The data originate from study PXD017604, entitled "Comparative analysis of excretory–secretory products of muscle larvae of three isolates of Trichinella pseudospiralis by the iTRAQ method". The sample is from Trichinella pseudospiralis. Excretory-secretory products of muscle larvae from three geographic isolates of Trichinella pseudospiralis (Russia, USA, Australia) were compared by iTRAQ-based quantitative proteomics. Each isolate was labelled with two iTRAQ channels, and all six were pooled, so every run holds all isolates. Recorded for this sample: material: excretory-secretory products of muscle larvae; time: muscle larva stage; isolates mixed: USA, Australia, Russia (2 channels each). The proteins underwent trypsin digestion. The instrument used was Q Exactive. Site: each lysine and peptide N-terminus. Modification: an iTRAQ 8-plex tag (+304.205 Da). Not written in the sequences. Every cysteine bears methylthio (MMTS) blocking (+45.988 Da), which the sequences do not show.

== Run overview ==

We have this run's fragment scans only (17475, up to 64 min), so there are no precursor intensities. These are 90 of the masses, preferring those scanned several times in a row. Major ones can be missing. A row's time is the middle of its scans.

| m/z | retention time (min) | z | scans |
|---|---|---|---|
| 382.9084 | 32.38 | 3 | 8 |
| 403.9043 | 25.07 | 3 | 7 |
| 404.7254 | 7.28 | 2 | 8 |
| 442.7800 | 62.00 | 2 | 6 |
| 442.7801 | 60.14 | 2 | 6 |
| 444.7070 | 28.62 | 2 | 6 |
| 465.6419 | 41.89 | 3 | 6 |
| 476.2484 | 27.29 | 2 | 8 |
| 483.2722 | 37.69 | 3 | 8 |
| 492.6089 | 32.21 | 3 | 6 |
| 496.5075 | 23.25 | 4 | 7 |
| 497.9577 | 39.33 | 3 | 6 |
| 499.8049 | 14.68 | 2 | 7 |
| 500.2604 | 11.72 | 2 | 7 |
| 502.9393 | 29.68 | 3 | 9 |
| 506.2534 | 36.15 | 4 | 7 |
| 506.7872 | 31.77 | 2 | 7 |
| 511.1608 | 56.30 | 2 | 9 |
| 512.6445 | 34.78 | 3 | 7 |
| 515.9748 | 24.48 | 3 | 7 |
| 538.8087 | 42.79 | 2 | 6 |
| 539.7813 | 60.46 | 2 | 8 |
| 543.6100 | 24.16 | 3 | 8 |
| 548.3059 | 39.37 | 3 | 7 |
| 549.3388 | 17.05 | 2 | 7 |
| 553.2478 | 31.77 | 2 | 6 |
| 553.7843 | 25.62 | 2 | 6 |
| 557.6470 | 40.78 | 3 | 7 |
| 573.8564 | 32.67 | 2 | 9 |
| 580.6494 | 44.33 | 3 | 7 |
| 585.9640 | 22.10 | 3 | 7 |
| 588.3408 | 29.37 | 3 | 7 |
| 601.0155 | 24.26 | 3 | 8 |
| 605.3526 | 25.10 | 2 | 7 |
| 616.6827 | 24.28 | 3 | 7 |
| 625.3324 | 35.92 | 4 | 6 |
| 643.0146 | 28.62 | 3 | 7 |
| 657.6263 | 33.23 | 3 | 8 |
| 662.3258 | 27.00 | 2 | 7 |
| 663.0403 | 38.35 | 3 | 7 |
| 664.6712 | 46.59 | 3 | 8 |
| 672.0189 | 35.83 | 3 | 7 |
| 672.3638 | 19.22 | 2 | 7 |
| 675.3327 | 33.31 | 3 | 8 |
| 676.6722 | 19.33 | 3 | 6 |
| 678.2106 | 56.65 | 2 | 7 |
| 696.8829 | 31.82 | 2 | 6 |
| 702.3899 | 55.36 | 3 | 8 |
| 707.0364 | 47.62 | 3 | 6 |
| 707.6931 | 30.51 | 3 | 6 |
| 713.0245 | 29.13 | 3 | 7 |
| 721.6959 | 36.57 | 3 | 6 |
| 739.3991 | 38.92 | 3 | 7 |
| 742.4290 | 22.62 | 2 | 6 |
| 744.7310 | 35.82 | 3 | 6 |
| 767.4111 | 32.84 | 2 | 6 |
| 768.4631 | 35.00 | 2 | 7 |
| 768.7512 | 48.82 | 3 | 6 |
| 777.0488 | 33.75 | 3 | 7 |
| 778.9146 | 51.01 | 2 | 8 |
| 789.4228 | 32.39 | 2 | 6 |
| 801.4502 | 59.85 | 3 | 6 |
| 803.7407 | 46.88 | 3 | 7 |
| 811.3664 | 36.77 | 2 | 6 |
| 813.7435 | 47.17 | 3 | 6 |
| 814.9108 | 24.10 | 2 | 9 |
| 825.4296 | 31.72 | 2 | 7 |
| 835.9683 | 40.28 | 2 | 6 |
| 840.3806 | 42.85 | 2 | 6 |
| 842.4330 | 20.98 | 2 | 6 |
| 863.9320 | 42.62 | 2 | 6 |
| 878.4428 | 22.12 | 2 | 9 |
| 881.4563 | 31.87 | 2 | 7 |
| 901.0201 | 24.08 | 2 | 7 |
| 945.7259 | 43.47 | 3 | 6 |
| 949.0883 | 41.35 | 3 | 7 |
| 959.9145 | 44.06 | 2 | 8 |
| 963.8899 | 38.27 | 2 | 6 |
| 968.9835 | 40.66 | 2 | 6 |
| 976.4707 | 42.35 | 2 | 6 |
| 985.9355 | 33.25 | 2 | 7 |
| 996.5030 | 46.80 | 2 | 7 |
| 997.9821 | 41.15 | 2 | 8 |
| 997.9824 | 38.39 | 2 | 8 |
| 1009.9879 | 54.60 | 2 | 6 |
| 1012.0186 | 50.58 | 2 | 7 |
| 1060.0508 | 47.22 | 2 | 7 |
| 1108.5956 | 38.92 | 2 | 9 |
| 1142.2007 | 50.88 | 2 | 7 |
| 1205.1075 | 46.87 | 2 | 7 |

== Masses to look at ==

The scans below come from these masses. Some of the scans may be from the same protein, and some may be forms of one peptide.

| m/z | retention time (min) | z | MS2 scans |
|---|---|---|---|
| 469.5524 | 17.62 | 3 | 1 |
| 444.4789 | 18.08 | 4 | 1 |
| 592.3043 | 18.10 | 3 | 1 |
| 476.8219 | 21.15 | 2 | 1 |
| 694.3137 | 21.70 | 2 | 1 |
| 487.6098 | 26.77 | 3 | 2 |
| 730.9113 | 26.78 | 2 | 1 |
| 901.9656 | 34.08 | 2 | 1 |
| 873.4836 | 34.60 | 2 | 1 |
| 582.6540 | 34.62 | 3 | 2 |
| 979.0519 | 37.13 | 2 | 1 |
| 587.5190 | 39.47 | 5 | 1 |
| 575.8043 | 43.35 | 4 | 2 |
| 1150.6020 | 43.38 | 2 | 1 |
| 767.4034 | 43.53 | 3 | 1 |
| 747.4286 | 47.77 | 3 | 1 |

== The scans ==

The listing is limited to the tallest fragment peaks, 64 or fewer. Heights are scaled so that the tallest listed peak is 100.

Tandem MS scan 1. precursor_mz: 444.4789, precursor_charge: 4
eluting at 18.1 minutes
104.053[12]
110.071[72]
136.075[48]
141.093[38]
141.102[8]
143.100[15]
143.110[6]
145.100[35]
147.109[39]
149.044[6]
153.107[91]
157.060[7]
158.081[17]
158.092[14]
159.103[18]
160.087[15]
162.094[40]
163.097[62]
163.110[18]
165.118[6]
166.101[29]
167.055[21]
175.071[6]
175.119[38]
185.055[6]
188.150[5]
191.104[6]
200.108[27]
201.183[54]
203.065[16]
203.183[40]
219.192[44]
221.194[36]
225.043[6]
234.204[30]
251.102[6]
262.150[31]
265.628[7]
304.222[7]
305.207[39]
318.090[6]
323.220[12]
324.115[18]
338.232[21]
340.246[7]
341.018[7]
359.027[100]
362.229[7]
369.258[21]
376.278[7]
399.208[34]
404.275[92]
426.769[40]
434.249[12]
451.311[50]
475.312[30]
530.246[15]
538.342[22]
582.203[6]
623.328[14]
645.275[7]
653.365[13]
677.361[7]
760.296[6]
Proposed sequence: KDYDDMHSR - very strong
Peak identities: imm H at 110.071; imm Y at 136.075; b2^2 at 426.769; y1 at 175.119; y3 at 399.208; y2 at 262.150; y3^2 at 200.108; b1^2 at 369.258; y4 at 530.246; y1-NH3 at 158.092; b5^2 at 623.328; imm M at 104.053; y4^2 at 265.628; y5 at 645.275; y3-H2O^2 at 191.104; y6 at 760.296

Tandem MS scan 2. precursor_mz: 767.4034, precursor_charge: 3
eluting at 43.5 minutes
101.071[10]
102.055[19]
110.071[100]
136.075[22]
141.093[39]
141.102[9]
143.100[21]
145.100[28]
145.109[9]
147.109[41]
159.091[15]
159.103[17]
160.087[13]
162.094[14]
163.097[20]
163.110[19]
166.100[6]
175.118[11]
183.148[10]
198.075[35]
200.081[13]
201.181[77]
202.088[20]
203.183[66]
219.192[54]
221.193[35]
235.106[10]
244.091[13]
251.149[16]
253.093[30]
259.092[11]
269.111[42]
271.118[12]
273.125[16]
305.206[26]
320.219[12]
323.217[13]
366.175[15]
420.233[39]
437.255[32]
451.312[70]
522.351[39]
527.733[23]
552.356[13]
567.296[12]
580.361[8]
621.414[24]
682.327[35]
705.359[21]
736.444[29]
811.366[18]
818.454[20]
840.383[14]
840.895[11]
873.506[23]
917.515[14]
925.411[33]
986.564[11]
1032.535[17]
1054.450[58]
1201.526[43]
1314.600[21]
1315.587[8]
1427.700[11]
Proposed sequence: DFDENEFILHDVAK - very strong
Peak identities: imm H at 110.071; y1 at 451.312; b6 at 1054.450; b7 at 1201.526; y2 at 522.351; b1 at 420.233; b3 at 682.327; b5 at 925.411; y5^2 at 437.255; y4 at 736.444; tag ion at 305.206; y3 at 621.414; y5 at 873.506; b8 at 1314.600; imm E at 102.055; b4 at 811.366; internal LHD at 366.175; b11^2 at 840.383; b2 at 567.296; y6 at 986.564; b9 at 1427.700

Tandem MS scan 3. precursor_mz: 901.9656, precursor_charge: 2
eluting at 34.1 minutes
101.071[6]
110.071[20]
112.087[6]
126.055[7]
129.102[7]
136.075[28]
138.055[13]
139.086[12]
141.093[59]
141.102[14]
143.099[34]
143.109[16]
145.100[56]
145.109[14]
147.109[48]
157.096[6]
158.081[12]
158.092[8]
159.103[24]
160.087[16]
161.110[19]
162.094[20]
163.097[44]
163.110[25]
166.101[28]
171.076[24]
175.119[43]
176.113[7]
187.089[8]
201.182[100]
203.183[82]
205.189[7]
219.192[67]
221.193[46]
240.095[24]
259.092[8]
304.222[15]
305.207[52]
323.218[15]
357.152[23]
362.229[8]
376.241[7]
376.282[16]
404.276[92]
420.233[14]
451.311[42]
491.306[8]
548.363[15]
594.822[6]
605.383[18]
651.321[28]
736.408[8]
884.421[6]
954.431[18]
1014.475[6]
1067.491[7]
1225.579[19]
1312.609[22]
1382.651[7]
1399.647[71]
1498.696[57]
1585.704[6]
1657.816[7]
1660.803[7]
Proposed sequence: VSSASISSEFQSNR - very strong
Peak identities: b1 at 404.276; y13 at 1399.647; y1 at 175.119; y5 at 651.321; y12 at 1312.609; y11 at 1225.579; y8 at 954.431; a1 at 376.282; b5 at 736.408; y1-NH3 at 158.092; b2 at 491.306; y9 at 1067.491; imm Q at 101.071; imm R-NH3 at 112.087

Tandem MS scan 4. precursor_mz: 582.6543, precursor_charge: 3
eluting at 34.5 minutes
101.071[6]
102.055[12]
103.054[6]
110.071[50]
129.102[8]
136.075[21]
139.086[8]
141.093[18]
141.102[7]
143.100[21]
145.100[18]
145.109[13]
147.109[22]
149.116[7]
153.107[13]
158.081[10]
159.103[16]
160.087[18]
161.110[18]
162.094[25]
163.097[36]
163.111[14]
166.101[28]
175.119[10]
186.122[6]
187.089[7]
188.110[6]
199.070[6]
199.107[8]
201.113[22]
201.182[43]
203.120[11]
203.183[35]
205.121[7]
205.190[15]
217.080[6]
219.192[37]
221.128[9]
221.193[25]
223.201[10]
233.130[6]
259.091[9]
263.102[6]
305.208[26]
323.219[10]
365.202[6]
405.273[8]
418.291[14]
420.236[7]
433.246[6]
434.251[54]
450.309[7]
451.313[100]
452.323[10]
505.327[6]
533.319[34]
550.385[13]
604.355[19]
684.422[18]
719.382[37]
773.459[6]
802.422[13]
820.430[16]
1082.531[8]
Proposed sequence: EVADTFDNVK - very strong
Peak identities: y1 at 451.313; b1 at 434.251; b4 at 719.382; b2 at 533.319; tag ion at 305.208; b3 at 604.355; b5 at 820.430; y2 at 550.385; b5-H2O at 802.422; imm E at 102.055; b7 at 1082.531; a2 at 505.327

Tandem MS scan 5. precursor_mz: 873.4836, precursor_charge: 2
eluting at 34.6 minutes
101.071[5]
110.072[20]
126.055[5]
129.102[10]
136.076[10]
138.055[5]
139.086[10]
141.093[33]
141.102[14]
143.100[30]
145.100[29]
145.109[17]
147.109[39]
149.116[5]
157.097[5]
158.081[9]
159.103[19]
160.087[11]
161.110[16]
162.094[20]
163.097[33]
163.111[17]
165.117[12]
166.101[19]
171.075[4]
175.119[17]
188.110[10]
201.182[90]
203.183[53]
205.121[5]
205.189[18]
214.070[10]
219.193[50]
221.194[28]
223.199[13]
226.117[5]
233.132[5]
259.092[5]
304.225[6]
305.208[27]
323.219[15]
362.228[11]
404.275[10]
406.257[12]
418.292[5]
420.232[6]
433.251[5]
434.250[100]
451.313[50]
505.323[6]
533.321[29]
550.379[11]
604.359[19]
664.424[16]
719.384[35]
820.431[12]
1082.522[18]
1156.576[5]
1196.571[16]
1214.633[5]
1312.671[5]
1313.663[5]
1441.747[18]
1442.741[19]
Same neutral mass as scan 4, at another charge and at about the same time. The peaks in common include scan 4's b1, b2, b3, b4, b5, b7, y1 and y2.
Proposed sequence: EVADTFDNVK - very strong
Peak identities: b1 at 434.250; y1 at 451.313; b4 at 719.384; b2 at 533.321; tag ion at 305.208; b3 at 604.359; b7 at 1082.522; y3 at 664.424; b8 at 1196.571; a1 at 406.257; b5 at 820.431; y2 at 550.379; a2 at 505.323

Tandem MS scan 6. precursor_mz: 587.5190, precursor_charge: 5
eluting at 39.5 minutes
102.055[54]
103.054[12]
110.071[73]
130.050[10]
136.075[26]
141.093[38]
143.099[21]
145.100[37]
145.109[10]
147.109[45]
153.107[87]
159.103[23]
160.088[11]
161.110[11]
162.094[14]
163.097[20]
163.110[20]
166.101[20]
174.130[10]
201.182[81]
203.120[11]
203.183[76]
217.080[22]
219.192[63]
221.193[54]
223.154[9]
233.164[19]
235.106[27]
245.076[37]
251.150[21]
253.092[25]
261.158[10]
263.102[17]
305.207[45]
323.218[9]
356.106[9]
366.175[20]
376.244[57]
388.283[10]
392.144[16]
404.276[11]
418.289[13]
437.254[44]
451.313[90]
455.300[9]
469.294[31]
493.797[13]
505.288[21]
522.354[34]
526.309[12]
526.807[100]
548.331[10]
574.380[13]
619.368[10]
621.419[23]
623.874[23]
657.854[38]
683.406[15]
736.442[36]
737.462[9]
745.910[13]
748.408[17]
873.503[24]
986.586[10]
Relative to scan 2, the neutral mass is about 633.37 Da heavier. Shared peaks include that scan's y1, y2, y3, y4, y5, y5^2 and y6.
Proposed sequence: AEKDFDEN[Deamidated]EFILHDVAK - strong or AEKDFDENEFILHDVAK isolated at M+1 - very weak
A deamidated peptide is hard to tell from a heavier isotope of the unmodified one.
Peak identities (best match): b4^2 at 526.807; y1 at 451.313; imm H at 110.071; b1 at 376.244; imm E at 102.055; y5^2 at 437.254; b6^2 at 657.854; y4 at 736.442; y2 at 522.354; b3^2 at 469.294; y5 at 873.503; y3 at 621.419; y8^2 at 623.874; b2 at 505.288; internal LHD at 366.175; internal FDE at 392.144; y6^2 at 493.797; y10^2 at 745.910; y6 at 986.586

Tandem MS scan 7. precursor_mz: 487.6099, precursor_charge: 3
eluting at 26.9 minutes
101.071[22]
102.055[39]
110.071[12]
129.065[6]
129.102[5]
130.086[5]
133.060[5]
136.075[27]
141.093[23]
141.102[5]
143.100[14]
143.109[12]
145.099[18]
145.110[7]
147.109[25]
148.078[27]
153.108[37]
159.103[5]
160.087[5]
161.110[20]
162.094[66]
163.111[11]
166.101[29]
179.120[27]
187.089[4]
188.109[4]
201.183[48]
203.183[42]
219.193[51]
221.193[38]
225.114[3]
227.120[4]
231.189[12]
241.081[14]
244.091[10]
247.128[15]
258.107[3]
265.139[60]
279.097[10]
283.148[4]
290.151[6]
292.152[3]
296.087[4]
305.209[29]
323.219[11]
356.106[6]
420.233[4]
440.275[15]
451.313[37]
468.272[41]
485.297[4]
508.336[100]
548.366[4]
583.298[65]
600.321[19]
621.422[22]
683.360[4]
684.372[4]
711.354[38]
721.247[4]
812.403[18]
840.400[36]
Proposed sequence: YDQELGK - very strong
Peak identities: y2 at 508.336; b2 at 583.298; b1 at 468.272; imm E at 102.055; b3 at 711.354; y1 at 451.313; b4 at 840.400; tag ion at 305.209; imm Y at 136.075; y3 at 621.422; imm Q at 101.071; a4 at 812.403; a1 at 440.275; a3 at 683.360

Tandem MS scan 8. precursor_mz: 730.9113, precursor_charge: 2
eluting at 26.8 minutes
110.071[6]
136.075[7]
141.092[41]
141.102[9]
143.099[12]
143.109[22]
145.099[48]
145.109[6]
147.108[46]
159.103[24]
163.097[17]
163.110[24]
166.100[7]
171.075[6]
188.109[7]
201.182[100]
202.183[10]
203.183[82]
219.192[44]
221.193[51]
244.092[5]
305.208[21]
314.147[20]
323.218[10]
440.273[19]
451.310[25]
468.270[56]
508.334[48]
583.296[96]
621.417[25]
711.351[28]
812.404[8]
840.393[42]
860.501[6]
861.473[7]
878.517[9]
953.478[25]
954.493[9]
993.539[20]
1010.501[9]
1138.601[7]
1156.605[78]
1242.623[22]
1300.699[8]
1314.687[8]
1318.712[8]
The same neutral mass as scan 7, at another charge and at about the same time. Recurring here: that scan's b1, b2, b3, b4, y1, y2 and y3.
Proposed sequence: YDQELGK - very strong
Peak identities: b2 at 583.296; b1 at 468.270; y2 at 508.334; b4 at 840.393; b3 at 711.351; y1 at 451.310; b5 at 953.478; y3 at 621.417; tag ion at 305.208; y6 at 993.539; a1 at 440.273; b6 at 1010.501; y5 at 878.517; a4 at 812.404; imm Y at 136.075; y5-H2O at 860.501

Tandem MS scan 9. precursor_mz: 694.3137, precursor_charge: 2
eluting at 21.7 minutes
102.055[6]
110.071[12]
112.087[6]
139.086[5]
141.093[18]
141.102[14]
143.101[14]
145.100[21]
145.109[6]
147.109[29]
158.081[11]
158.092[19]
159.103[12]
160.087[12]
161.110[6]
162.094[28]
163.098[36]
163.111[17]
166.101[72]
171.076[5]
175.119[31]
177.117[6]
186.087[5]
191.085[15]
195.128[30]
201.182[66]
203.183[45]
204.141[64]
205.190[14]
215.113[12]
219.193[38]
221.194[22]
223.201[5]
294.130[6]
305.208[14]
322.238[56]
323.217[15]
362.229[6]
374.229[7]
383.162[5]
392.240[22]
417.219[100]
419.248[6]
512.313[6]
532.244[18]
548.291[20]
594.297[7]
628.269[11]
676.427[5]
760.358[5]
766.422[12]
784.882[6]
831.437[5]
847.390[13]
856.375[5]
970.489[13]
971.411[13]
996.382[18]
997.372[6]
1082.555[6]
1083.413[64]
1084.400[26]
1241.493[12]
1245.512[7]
Proposed sequence: SCSVEDGQGR - very strong
Peak identities: y4 at 417.219; y1 at 175.119; b1 at 392.240; y1-NH3 at 158.092; y9 at 996.382; y5 at 532.244; b6 at 971.411; y8 at 847.390; y2-NH3 at 215.113; b3 at 628.269; imm E at 102.055; imm R-NH3 at 112.087; y7 at 760.358; b5 at 856.375

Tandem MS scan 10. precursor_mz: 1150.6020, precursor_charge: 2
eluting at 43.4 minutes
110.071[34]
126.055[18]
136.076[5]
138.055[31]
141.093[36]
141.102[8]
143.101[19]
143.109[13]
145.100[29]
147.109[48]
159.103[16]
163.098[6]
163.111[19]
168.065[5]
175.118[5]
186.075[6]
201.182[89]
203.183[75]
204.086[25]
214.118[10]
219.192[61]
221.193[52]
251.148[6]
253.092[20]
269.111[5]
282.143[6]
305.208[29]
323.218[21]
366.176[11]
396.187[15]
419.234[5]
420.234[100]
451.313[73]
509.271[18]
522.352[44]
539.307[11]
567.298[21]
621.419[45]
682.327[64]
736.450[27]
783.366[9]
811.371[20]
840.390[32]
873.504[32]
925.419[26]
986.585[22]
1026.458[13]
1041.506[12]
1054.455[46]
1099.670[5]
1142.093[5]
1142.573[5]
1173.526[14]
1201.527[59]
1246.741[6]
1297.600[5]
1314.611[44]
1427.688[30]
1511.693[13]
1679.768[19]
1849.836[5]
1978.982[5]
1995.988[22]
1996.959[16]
The same neutral mass as scan 2, at another charge and at about the same time. Shared peaks include that scan's b9, b11^2, y1, y2, y3, y4, y5 and y6.
Proposed sequence: DFDENEFILHDVAK - very strong
Peak identities: b1 at 420.234; y1 at 451.313; b3 at 682.327; b7 at 1201.527; b6 at 1054.455; y3 at 621.419; b8 at 1314.611; y2 at 522.352; imm H at 110.071; y5 at 873.504; b11^2 at 840.390; b9 at 1427.688; tag ion at 305.208; y4 at 736.450; b5 at 925.419; y6 at 986.585; b2 at 567.298; b4 at 811.371; internal HD at 253.092; b11 at 1679.768; a7 at 1173.526; a6 at 1026.458; a2 at 539.307; internal LHD at 366.176; internal LH at 251.148; y8 at 1246.741; parent-NH3^2 at 1142.093; y7 at 1099.670; b8-NH3 at 1297.600

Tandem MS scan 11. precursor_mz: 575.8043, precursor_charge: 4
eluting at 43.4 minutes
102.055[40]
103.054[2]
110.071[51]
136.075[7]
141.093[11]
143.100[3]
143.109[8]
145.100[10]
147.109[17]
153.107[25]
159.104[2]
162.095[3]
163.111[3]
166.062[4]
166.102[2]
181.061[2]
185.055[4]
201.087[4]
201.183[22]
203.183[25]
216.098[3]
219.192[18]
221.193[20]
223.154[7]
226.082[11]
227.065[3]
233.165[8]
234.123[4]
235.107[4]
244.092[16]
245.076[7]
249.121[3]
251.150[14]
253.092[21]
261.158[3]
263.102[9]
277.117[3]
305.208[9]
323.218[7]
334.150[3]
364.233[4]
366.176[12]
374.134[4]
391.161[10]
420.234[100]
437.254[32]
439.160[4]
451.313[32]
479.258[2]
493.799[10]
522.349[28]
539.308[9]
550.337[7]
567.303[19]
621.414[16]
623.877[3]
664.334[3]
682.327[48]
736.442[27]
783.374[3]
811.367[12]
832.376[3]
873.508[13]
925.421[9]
The same neutral mass as scan 2, at another charge and at about the same time. Shared peaks include scan 2's b4, b5, y1, y2, y3, y4, y5 and y5^2.
Proposed sequence: DFDENEFILHDVAK - very strong
Peak identities: b1 at 420.234; imm H at 110.071; b3 at 682.327; imm E at 102.055; y1 at 451.313; y5^2 at 437.254; y2 at 522.349; y4 at 736.442; internal HD at 253.092; b2 at 567.303; y3 at 621.414; internal EN at 244.092; internal LH at 251.150; y5 at 873.508; internal LHD at 366.176; b4 at 811.367; internal EN-H2O at 226.082; y6^2 at 493.799; internal FD at 263.102; tag ion at 305.208; b5 at 925.421; a2 at 539.308; internal DE at 245.076; internal LH-CO at 223.154; y7^2 at 550.337; internal FD-CO at 235.107; internal ILH at 364.233; internal EF at 277.117; internal FI at 261.158; internal DE-H2O at 227.065; a4 at 783.374; internal EN-CO at 216.098; y8^2 at 623.877; internal EF-CO at 249.121; internal ILHD at 479.258

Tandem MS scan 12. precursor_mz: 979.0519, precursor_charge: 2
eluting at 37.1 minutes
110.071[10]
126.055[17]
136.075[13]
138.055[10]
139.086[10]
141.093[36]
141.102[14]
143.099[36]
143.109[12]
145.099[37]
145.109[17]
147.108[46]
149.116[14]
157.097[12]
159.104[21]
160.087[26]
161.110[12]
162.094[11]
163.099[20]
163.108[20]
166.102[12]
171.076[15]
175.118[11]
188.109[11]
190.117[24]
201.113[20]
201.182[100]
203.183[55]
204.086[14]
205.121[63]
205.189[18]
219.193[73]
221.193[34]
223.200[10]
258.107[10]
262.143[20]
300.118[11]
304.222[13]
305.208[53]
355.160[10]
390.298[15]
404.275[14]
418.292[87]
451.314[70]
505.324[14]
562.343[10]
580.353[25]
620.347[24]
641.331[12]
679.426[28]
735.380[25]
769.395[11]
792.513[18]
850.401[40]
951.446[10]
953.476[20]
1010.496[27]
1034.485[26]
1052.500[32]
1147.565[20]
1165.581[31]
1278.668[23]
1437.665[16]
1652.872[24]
Proposed sequence: ISDDDTTIIVEK - very strong
Peak identities: b1 at 418.292; y1 at 451.314; tag ion at 305.208; b5 at 850.401; b7 at 1052.500; b8 at 1165.581; y3 at 679.426; b7-H2O at 1034.485; y2 at 580.353; b4 at 735.380; b3 at 620.347; b9 at 1278.668; b8-H2O at 1147.565; y4 at 792.513; a1 at 390.298; b2 at 505.324; b6 at 951.446; y2-H2O at 562.343

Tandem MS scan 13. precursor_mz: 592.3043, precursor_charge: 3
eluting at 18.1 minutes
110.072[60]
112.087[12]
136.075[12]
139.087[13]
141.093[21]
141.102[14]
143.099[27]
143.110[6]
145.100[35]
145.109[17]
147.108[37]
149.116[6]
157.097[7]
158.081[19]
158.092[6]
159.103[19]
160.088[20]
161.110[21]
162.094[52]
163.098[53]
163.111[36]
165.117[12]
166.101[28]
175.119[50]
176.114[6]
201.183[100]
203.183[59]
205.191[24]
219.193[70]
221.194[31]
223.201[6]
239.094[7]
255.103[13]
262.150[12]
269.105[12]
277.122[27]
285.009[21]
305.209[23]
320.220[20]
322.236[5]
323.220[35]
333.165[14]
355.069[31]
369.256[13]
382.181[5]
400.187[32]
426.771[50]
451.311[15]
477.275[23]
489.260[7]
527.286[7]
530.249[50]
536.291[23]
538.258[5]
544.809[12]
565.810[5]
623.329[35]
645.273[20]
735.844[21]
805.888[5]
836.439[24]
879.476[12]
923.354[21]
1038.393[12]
Same neutral mass as scan 1, at another charge and at about the same time. Recurring here: scan 1's b1^2, b2^2, b5^2, y1, y2, y4 and y5.
Proposed sequence: KDYDDMHSR - very strong
Peak identities: imm H at 110.072; y1 at 175.119; b2^2 at 426.771; y4 at 530.249; b5^2 at 623.329; tag ion at 305.209; y7 at 923.354; y5 at 645.273; b1^2 at 369.256; imm R-NH3 at 112.087; imm Y at 136.075; y8 at 1038.393; y2 at 262.150; y1-NH3 at 158.092; y3-NH3 at 382.181; b4^2 at 565.810

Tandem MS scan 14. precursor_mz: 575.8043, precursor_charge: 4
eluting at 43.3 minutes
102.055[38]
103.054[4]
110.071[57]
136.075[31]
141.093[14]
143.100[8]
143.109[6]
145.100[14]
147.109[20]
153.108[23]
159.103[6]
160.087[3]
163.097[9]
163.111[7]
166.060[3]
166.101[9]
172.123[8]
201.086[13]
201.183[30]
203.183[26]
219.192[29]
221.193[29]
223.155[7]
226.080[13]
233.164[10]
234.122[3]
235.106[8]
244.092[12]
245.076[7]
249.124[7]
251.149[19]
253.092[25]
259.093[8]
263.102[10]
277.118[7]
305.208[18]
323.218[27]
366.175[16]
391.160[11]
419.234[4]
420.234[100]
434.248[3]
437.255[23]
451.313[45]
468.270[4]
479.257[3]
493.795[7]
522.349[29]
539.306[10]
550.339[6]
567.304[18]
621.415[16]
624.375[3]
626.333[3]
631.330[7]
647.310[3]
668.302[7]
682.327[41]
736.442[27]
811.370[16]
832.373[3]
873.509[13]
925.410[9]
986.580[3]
The same precursor as scan 11 and at about the same time. The peaks in common include scan 11's b5, y1, y2, y3, y4, y5^2, y6^2 and y7^2.
Proposed sequence: DFDENEFILHDVAK - very strong
Peak identities: b1 at 420.234; imm H at 110.071; y1 at 451.313; b3 at 682.327; imm E at 102.055; y2 at 522.349; y4 at 736.442; internal HD at 253.092; y5^2 at 437.255; internal LH at 251.149; tag ion at 305.208; b2 at 567.304; y3 at 621.415; internal LHD at 366.175; b4 at 811.370; internal EN-H2O at 226.080; internal EN at 244.092; internal NEF at 391.160; internal FD at 263.102; a2 at 539.306; b5 at 925.410; internal FD-CO at 235.106; internal DE at 245.076; internal LH-CO at 223.155; y6^2 at 493.795; internal EF at 277.118; y7^2 at 550.339; y6 at 986.580; internal ILHD at 479.257

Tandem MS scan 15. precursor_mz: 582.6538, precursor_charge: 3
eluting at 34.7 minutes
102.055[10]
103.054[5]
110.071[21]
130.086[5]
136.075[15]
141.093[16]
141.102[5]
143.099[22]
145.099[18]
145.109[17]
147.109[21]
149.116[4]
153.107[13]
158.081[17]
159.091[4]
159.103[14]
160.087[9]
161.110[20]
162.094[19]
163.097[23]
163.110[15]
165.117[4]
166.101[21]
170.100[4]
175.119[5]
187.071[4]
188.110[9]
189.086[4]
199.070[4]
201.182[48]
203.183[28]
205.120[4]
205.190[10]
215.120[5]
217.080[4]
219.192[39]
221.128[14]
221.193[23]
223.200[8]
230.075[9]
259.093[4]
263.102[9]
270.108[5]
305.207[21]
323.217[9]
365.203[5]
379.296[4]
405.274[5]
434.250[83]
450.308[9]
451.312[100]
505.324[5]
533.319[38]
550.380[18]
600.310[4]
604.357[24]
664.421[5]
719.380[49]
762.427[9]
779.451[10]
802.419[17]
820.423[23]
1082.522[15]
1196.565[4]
The same precursor as scan 4 and at about the same time. The peaks in common include scan 4's b1, b2, b3, b4, b5, b7, y1 and y2.
Proposed sequence: EVADTFDNVK - very strong
Peak identities: y1 at 451.312; b1 at 434.250; b4 at 719.380; b2 at 533.319; b3 at 604.357; b5 at 820.423; tag ion at 305.207; y2 at 550.380; b5-H2O at 802.419; b7 at 1082.522; imm E at 102.055; y4 at 779.451; y4-NH3 at 762.427; a2 at 505.324; y3 at 664.421; b8 at 1196.565

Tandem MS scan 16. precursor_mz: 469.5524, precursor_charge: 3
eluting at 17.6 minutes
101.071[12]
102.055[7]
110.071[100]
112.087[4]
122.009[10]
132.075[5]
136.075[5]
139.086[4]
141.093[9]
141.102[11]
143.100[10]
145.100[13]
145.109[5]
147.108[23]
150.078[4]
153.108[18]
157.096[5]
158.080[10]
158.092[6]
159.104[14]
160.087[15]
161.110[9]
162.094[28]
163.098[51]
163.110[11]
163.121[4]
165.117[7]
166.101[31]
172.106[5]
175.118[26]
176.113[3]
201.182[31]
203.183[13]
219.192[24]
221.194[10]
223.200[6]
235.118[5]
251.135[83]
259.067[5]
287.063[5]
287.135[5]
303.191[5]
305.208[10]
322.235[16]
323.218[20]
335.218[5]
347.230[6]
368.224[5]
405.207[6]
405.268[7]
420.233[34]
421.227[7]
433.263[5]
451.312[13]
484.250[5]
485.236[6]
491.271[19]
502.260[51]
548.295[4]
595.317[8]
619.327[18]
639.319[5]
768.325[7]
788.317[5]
Proposed sequence: N[Deamidated]AQCHPTER - very strong
Peak identities: imm H at 110.071; y4 at 502.260; b1 at 420.233; y1 at 175.118; b2 at 491.271; b3 at 619.327; imm Q at 101.071; b4 at 768.325; imm E at 102.055; y4-NH3 at 485.236; y3 at 405.207; y1-NH3 at 158.092; y6 at 788.317; y5 at 639.319; y2-NH3 at 287.135; y4-H2O at 484.250; imm R-NH3 at 112.087

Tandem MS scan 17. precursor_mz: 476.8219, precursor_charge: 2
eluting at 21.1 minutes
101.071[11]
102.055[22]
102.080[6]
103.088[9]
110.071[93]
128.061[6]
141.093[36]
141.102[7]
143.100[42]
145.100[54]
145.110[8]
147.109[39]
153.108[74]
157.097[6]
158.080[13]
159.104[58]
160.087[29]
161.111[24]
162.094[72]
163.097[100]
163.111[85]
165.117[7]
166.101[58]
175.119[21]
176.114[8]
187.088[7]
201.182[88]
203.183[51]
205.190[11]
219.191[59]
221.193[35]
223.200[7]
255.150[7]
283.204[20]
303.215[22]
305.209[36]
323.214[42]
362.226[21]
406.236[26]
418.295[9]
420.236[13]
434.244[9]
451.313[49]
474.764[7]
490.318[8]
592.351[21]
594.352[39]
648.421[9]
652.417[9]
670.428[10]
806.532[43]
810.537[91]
Proposed sequence: no reliable match

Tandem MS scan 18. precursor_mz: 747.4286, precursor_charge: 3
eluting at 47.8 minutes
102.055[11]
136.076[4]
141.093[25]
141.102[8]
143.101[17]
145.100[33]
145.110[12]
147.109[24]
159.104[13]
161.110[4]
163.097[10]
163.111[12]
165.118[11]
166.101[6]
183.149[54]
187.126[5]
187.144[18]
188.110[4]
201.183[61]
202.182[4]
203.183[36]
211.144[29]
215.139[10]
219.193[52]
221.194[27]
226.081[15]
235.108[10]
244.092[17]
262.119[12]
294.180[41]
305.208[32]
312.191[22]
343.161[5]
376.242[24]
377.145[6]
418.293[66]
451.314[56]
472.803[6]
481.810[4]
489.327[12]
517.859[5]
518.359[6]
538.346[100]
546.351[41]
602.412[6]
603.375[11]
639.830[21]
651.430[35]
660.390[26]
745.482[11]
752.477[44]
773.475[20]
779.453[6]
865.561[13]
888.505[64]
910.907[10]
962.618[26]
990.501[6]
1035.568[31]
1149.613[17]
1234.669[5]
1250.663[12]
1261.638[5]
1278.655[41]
Proposed sequence: LQGGLDFNEPLTISK - very strong
Peak identities: y2 at 538.346; b1 at 418.293; b6 at 888.505; y1 at 451.314; internal PL-CO at 183.149; y4 at 752.477; internal PLT-H2O at 294.180; b9 at 1278.655; b2 at 546.351; y3 at 651.430; tag ion at 305.208; b7 at 1035.568; internal PL at 211.144; y6 at 962.618; b4 at 660.390; internal PLT at 312.191; b5 at 773.475; internal LT-CO at 187.144; b8 at 1149.613; internal NE at 244.092; internal NE-H2O at 226.081; y5 at 865.561; internal FN at 262.119; a9 at 1250.663; imm E at 102.055; b3 at 603.375; a5 at 745.482; internal LT at 215.139; internal DFN at 377.145; y6-H2O^2 at 472.803; a2 at 518.359; b9-NH3 at 1261.638; internal GGLD at 343.161; y6^2 at 481.810

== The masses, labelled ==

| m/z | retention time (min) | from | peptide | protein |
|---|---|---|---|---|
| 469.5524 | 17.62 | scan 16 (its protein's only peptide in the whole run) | N[Deamidated]AQCHPTER | DUF7107 domain-containing protein (A0A0V0Y8A1) (rests on one peptide) |
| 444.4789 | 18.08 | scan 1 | KDYDDMHSR | unc-60 |
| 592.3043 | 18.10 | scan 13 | KDYDDMHSR | unc-60 |
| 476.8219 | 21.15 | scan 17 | unknown | - |
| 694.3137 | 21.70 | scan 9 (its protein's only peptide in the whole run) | SCSVEDGQGR | cut-1 (rests on one peptide) |
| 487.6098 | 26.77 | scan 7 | YDQELGK | Uncharacterized protein (A0A0V1J1E3) |
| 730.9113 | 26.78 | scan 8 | YDQELGK | Uncharacterized protein (A0A0V1J1E3) |
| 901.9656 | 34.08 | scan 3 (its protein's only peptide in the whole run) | VSSASISSEFQSNR | TMPRSS9 (rests on one peptide) |
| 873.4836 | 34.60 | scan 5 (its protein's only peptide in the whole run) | EVADTFDNVK | CTSB (rests on one peptide) |
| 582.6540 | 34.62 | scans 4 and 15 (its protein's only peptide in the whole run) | EVADTFDNVK | CTSB (rests on one peptide) |
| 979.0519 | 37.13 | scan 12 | ISDDDTTIIVEK | unc-60 |
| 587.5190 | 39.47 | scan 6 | AEKDFDEN[Deamidated]EFILHDVAK | Uncharacterized protein (A0A0V1J1E3) |
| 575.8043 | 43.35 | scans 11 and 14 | DFDENEFILHDVAK | Uncharacterized protein (A0A0V1J1E3) |
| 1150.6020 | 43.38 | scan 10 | DFDENEFILHDVAK | Uncharacterized protein (A0A0V1J1E3) |
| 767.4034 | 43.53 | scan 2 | DFDENEFILHDVAK | Uncharacterized protein (A0A0V1J1E3) |
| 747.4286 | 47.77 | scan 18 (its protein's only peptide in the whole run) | LQGGLDFNEPLTISK | Zasp52 (rests on one peptide) |

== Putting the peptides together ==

- Scans 1, 12 and 13: 2 peptides of Actin-depolymerizing factor 2, isoform c (unc-60, A0A0V0YLH0). These scans cover residues 225-233 and 243-254 of its 399 residues.
- Scans 2, 6, 7, 8, 10, 11 and 14: 3 peptides of Uncharacterized protein (T4B_13426, A0A0V1J1E3). These scans cover residues 48-54 and 172-188 of its 326 residues.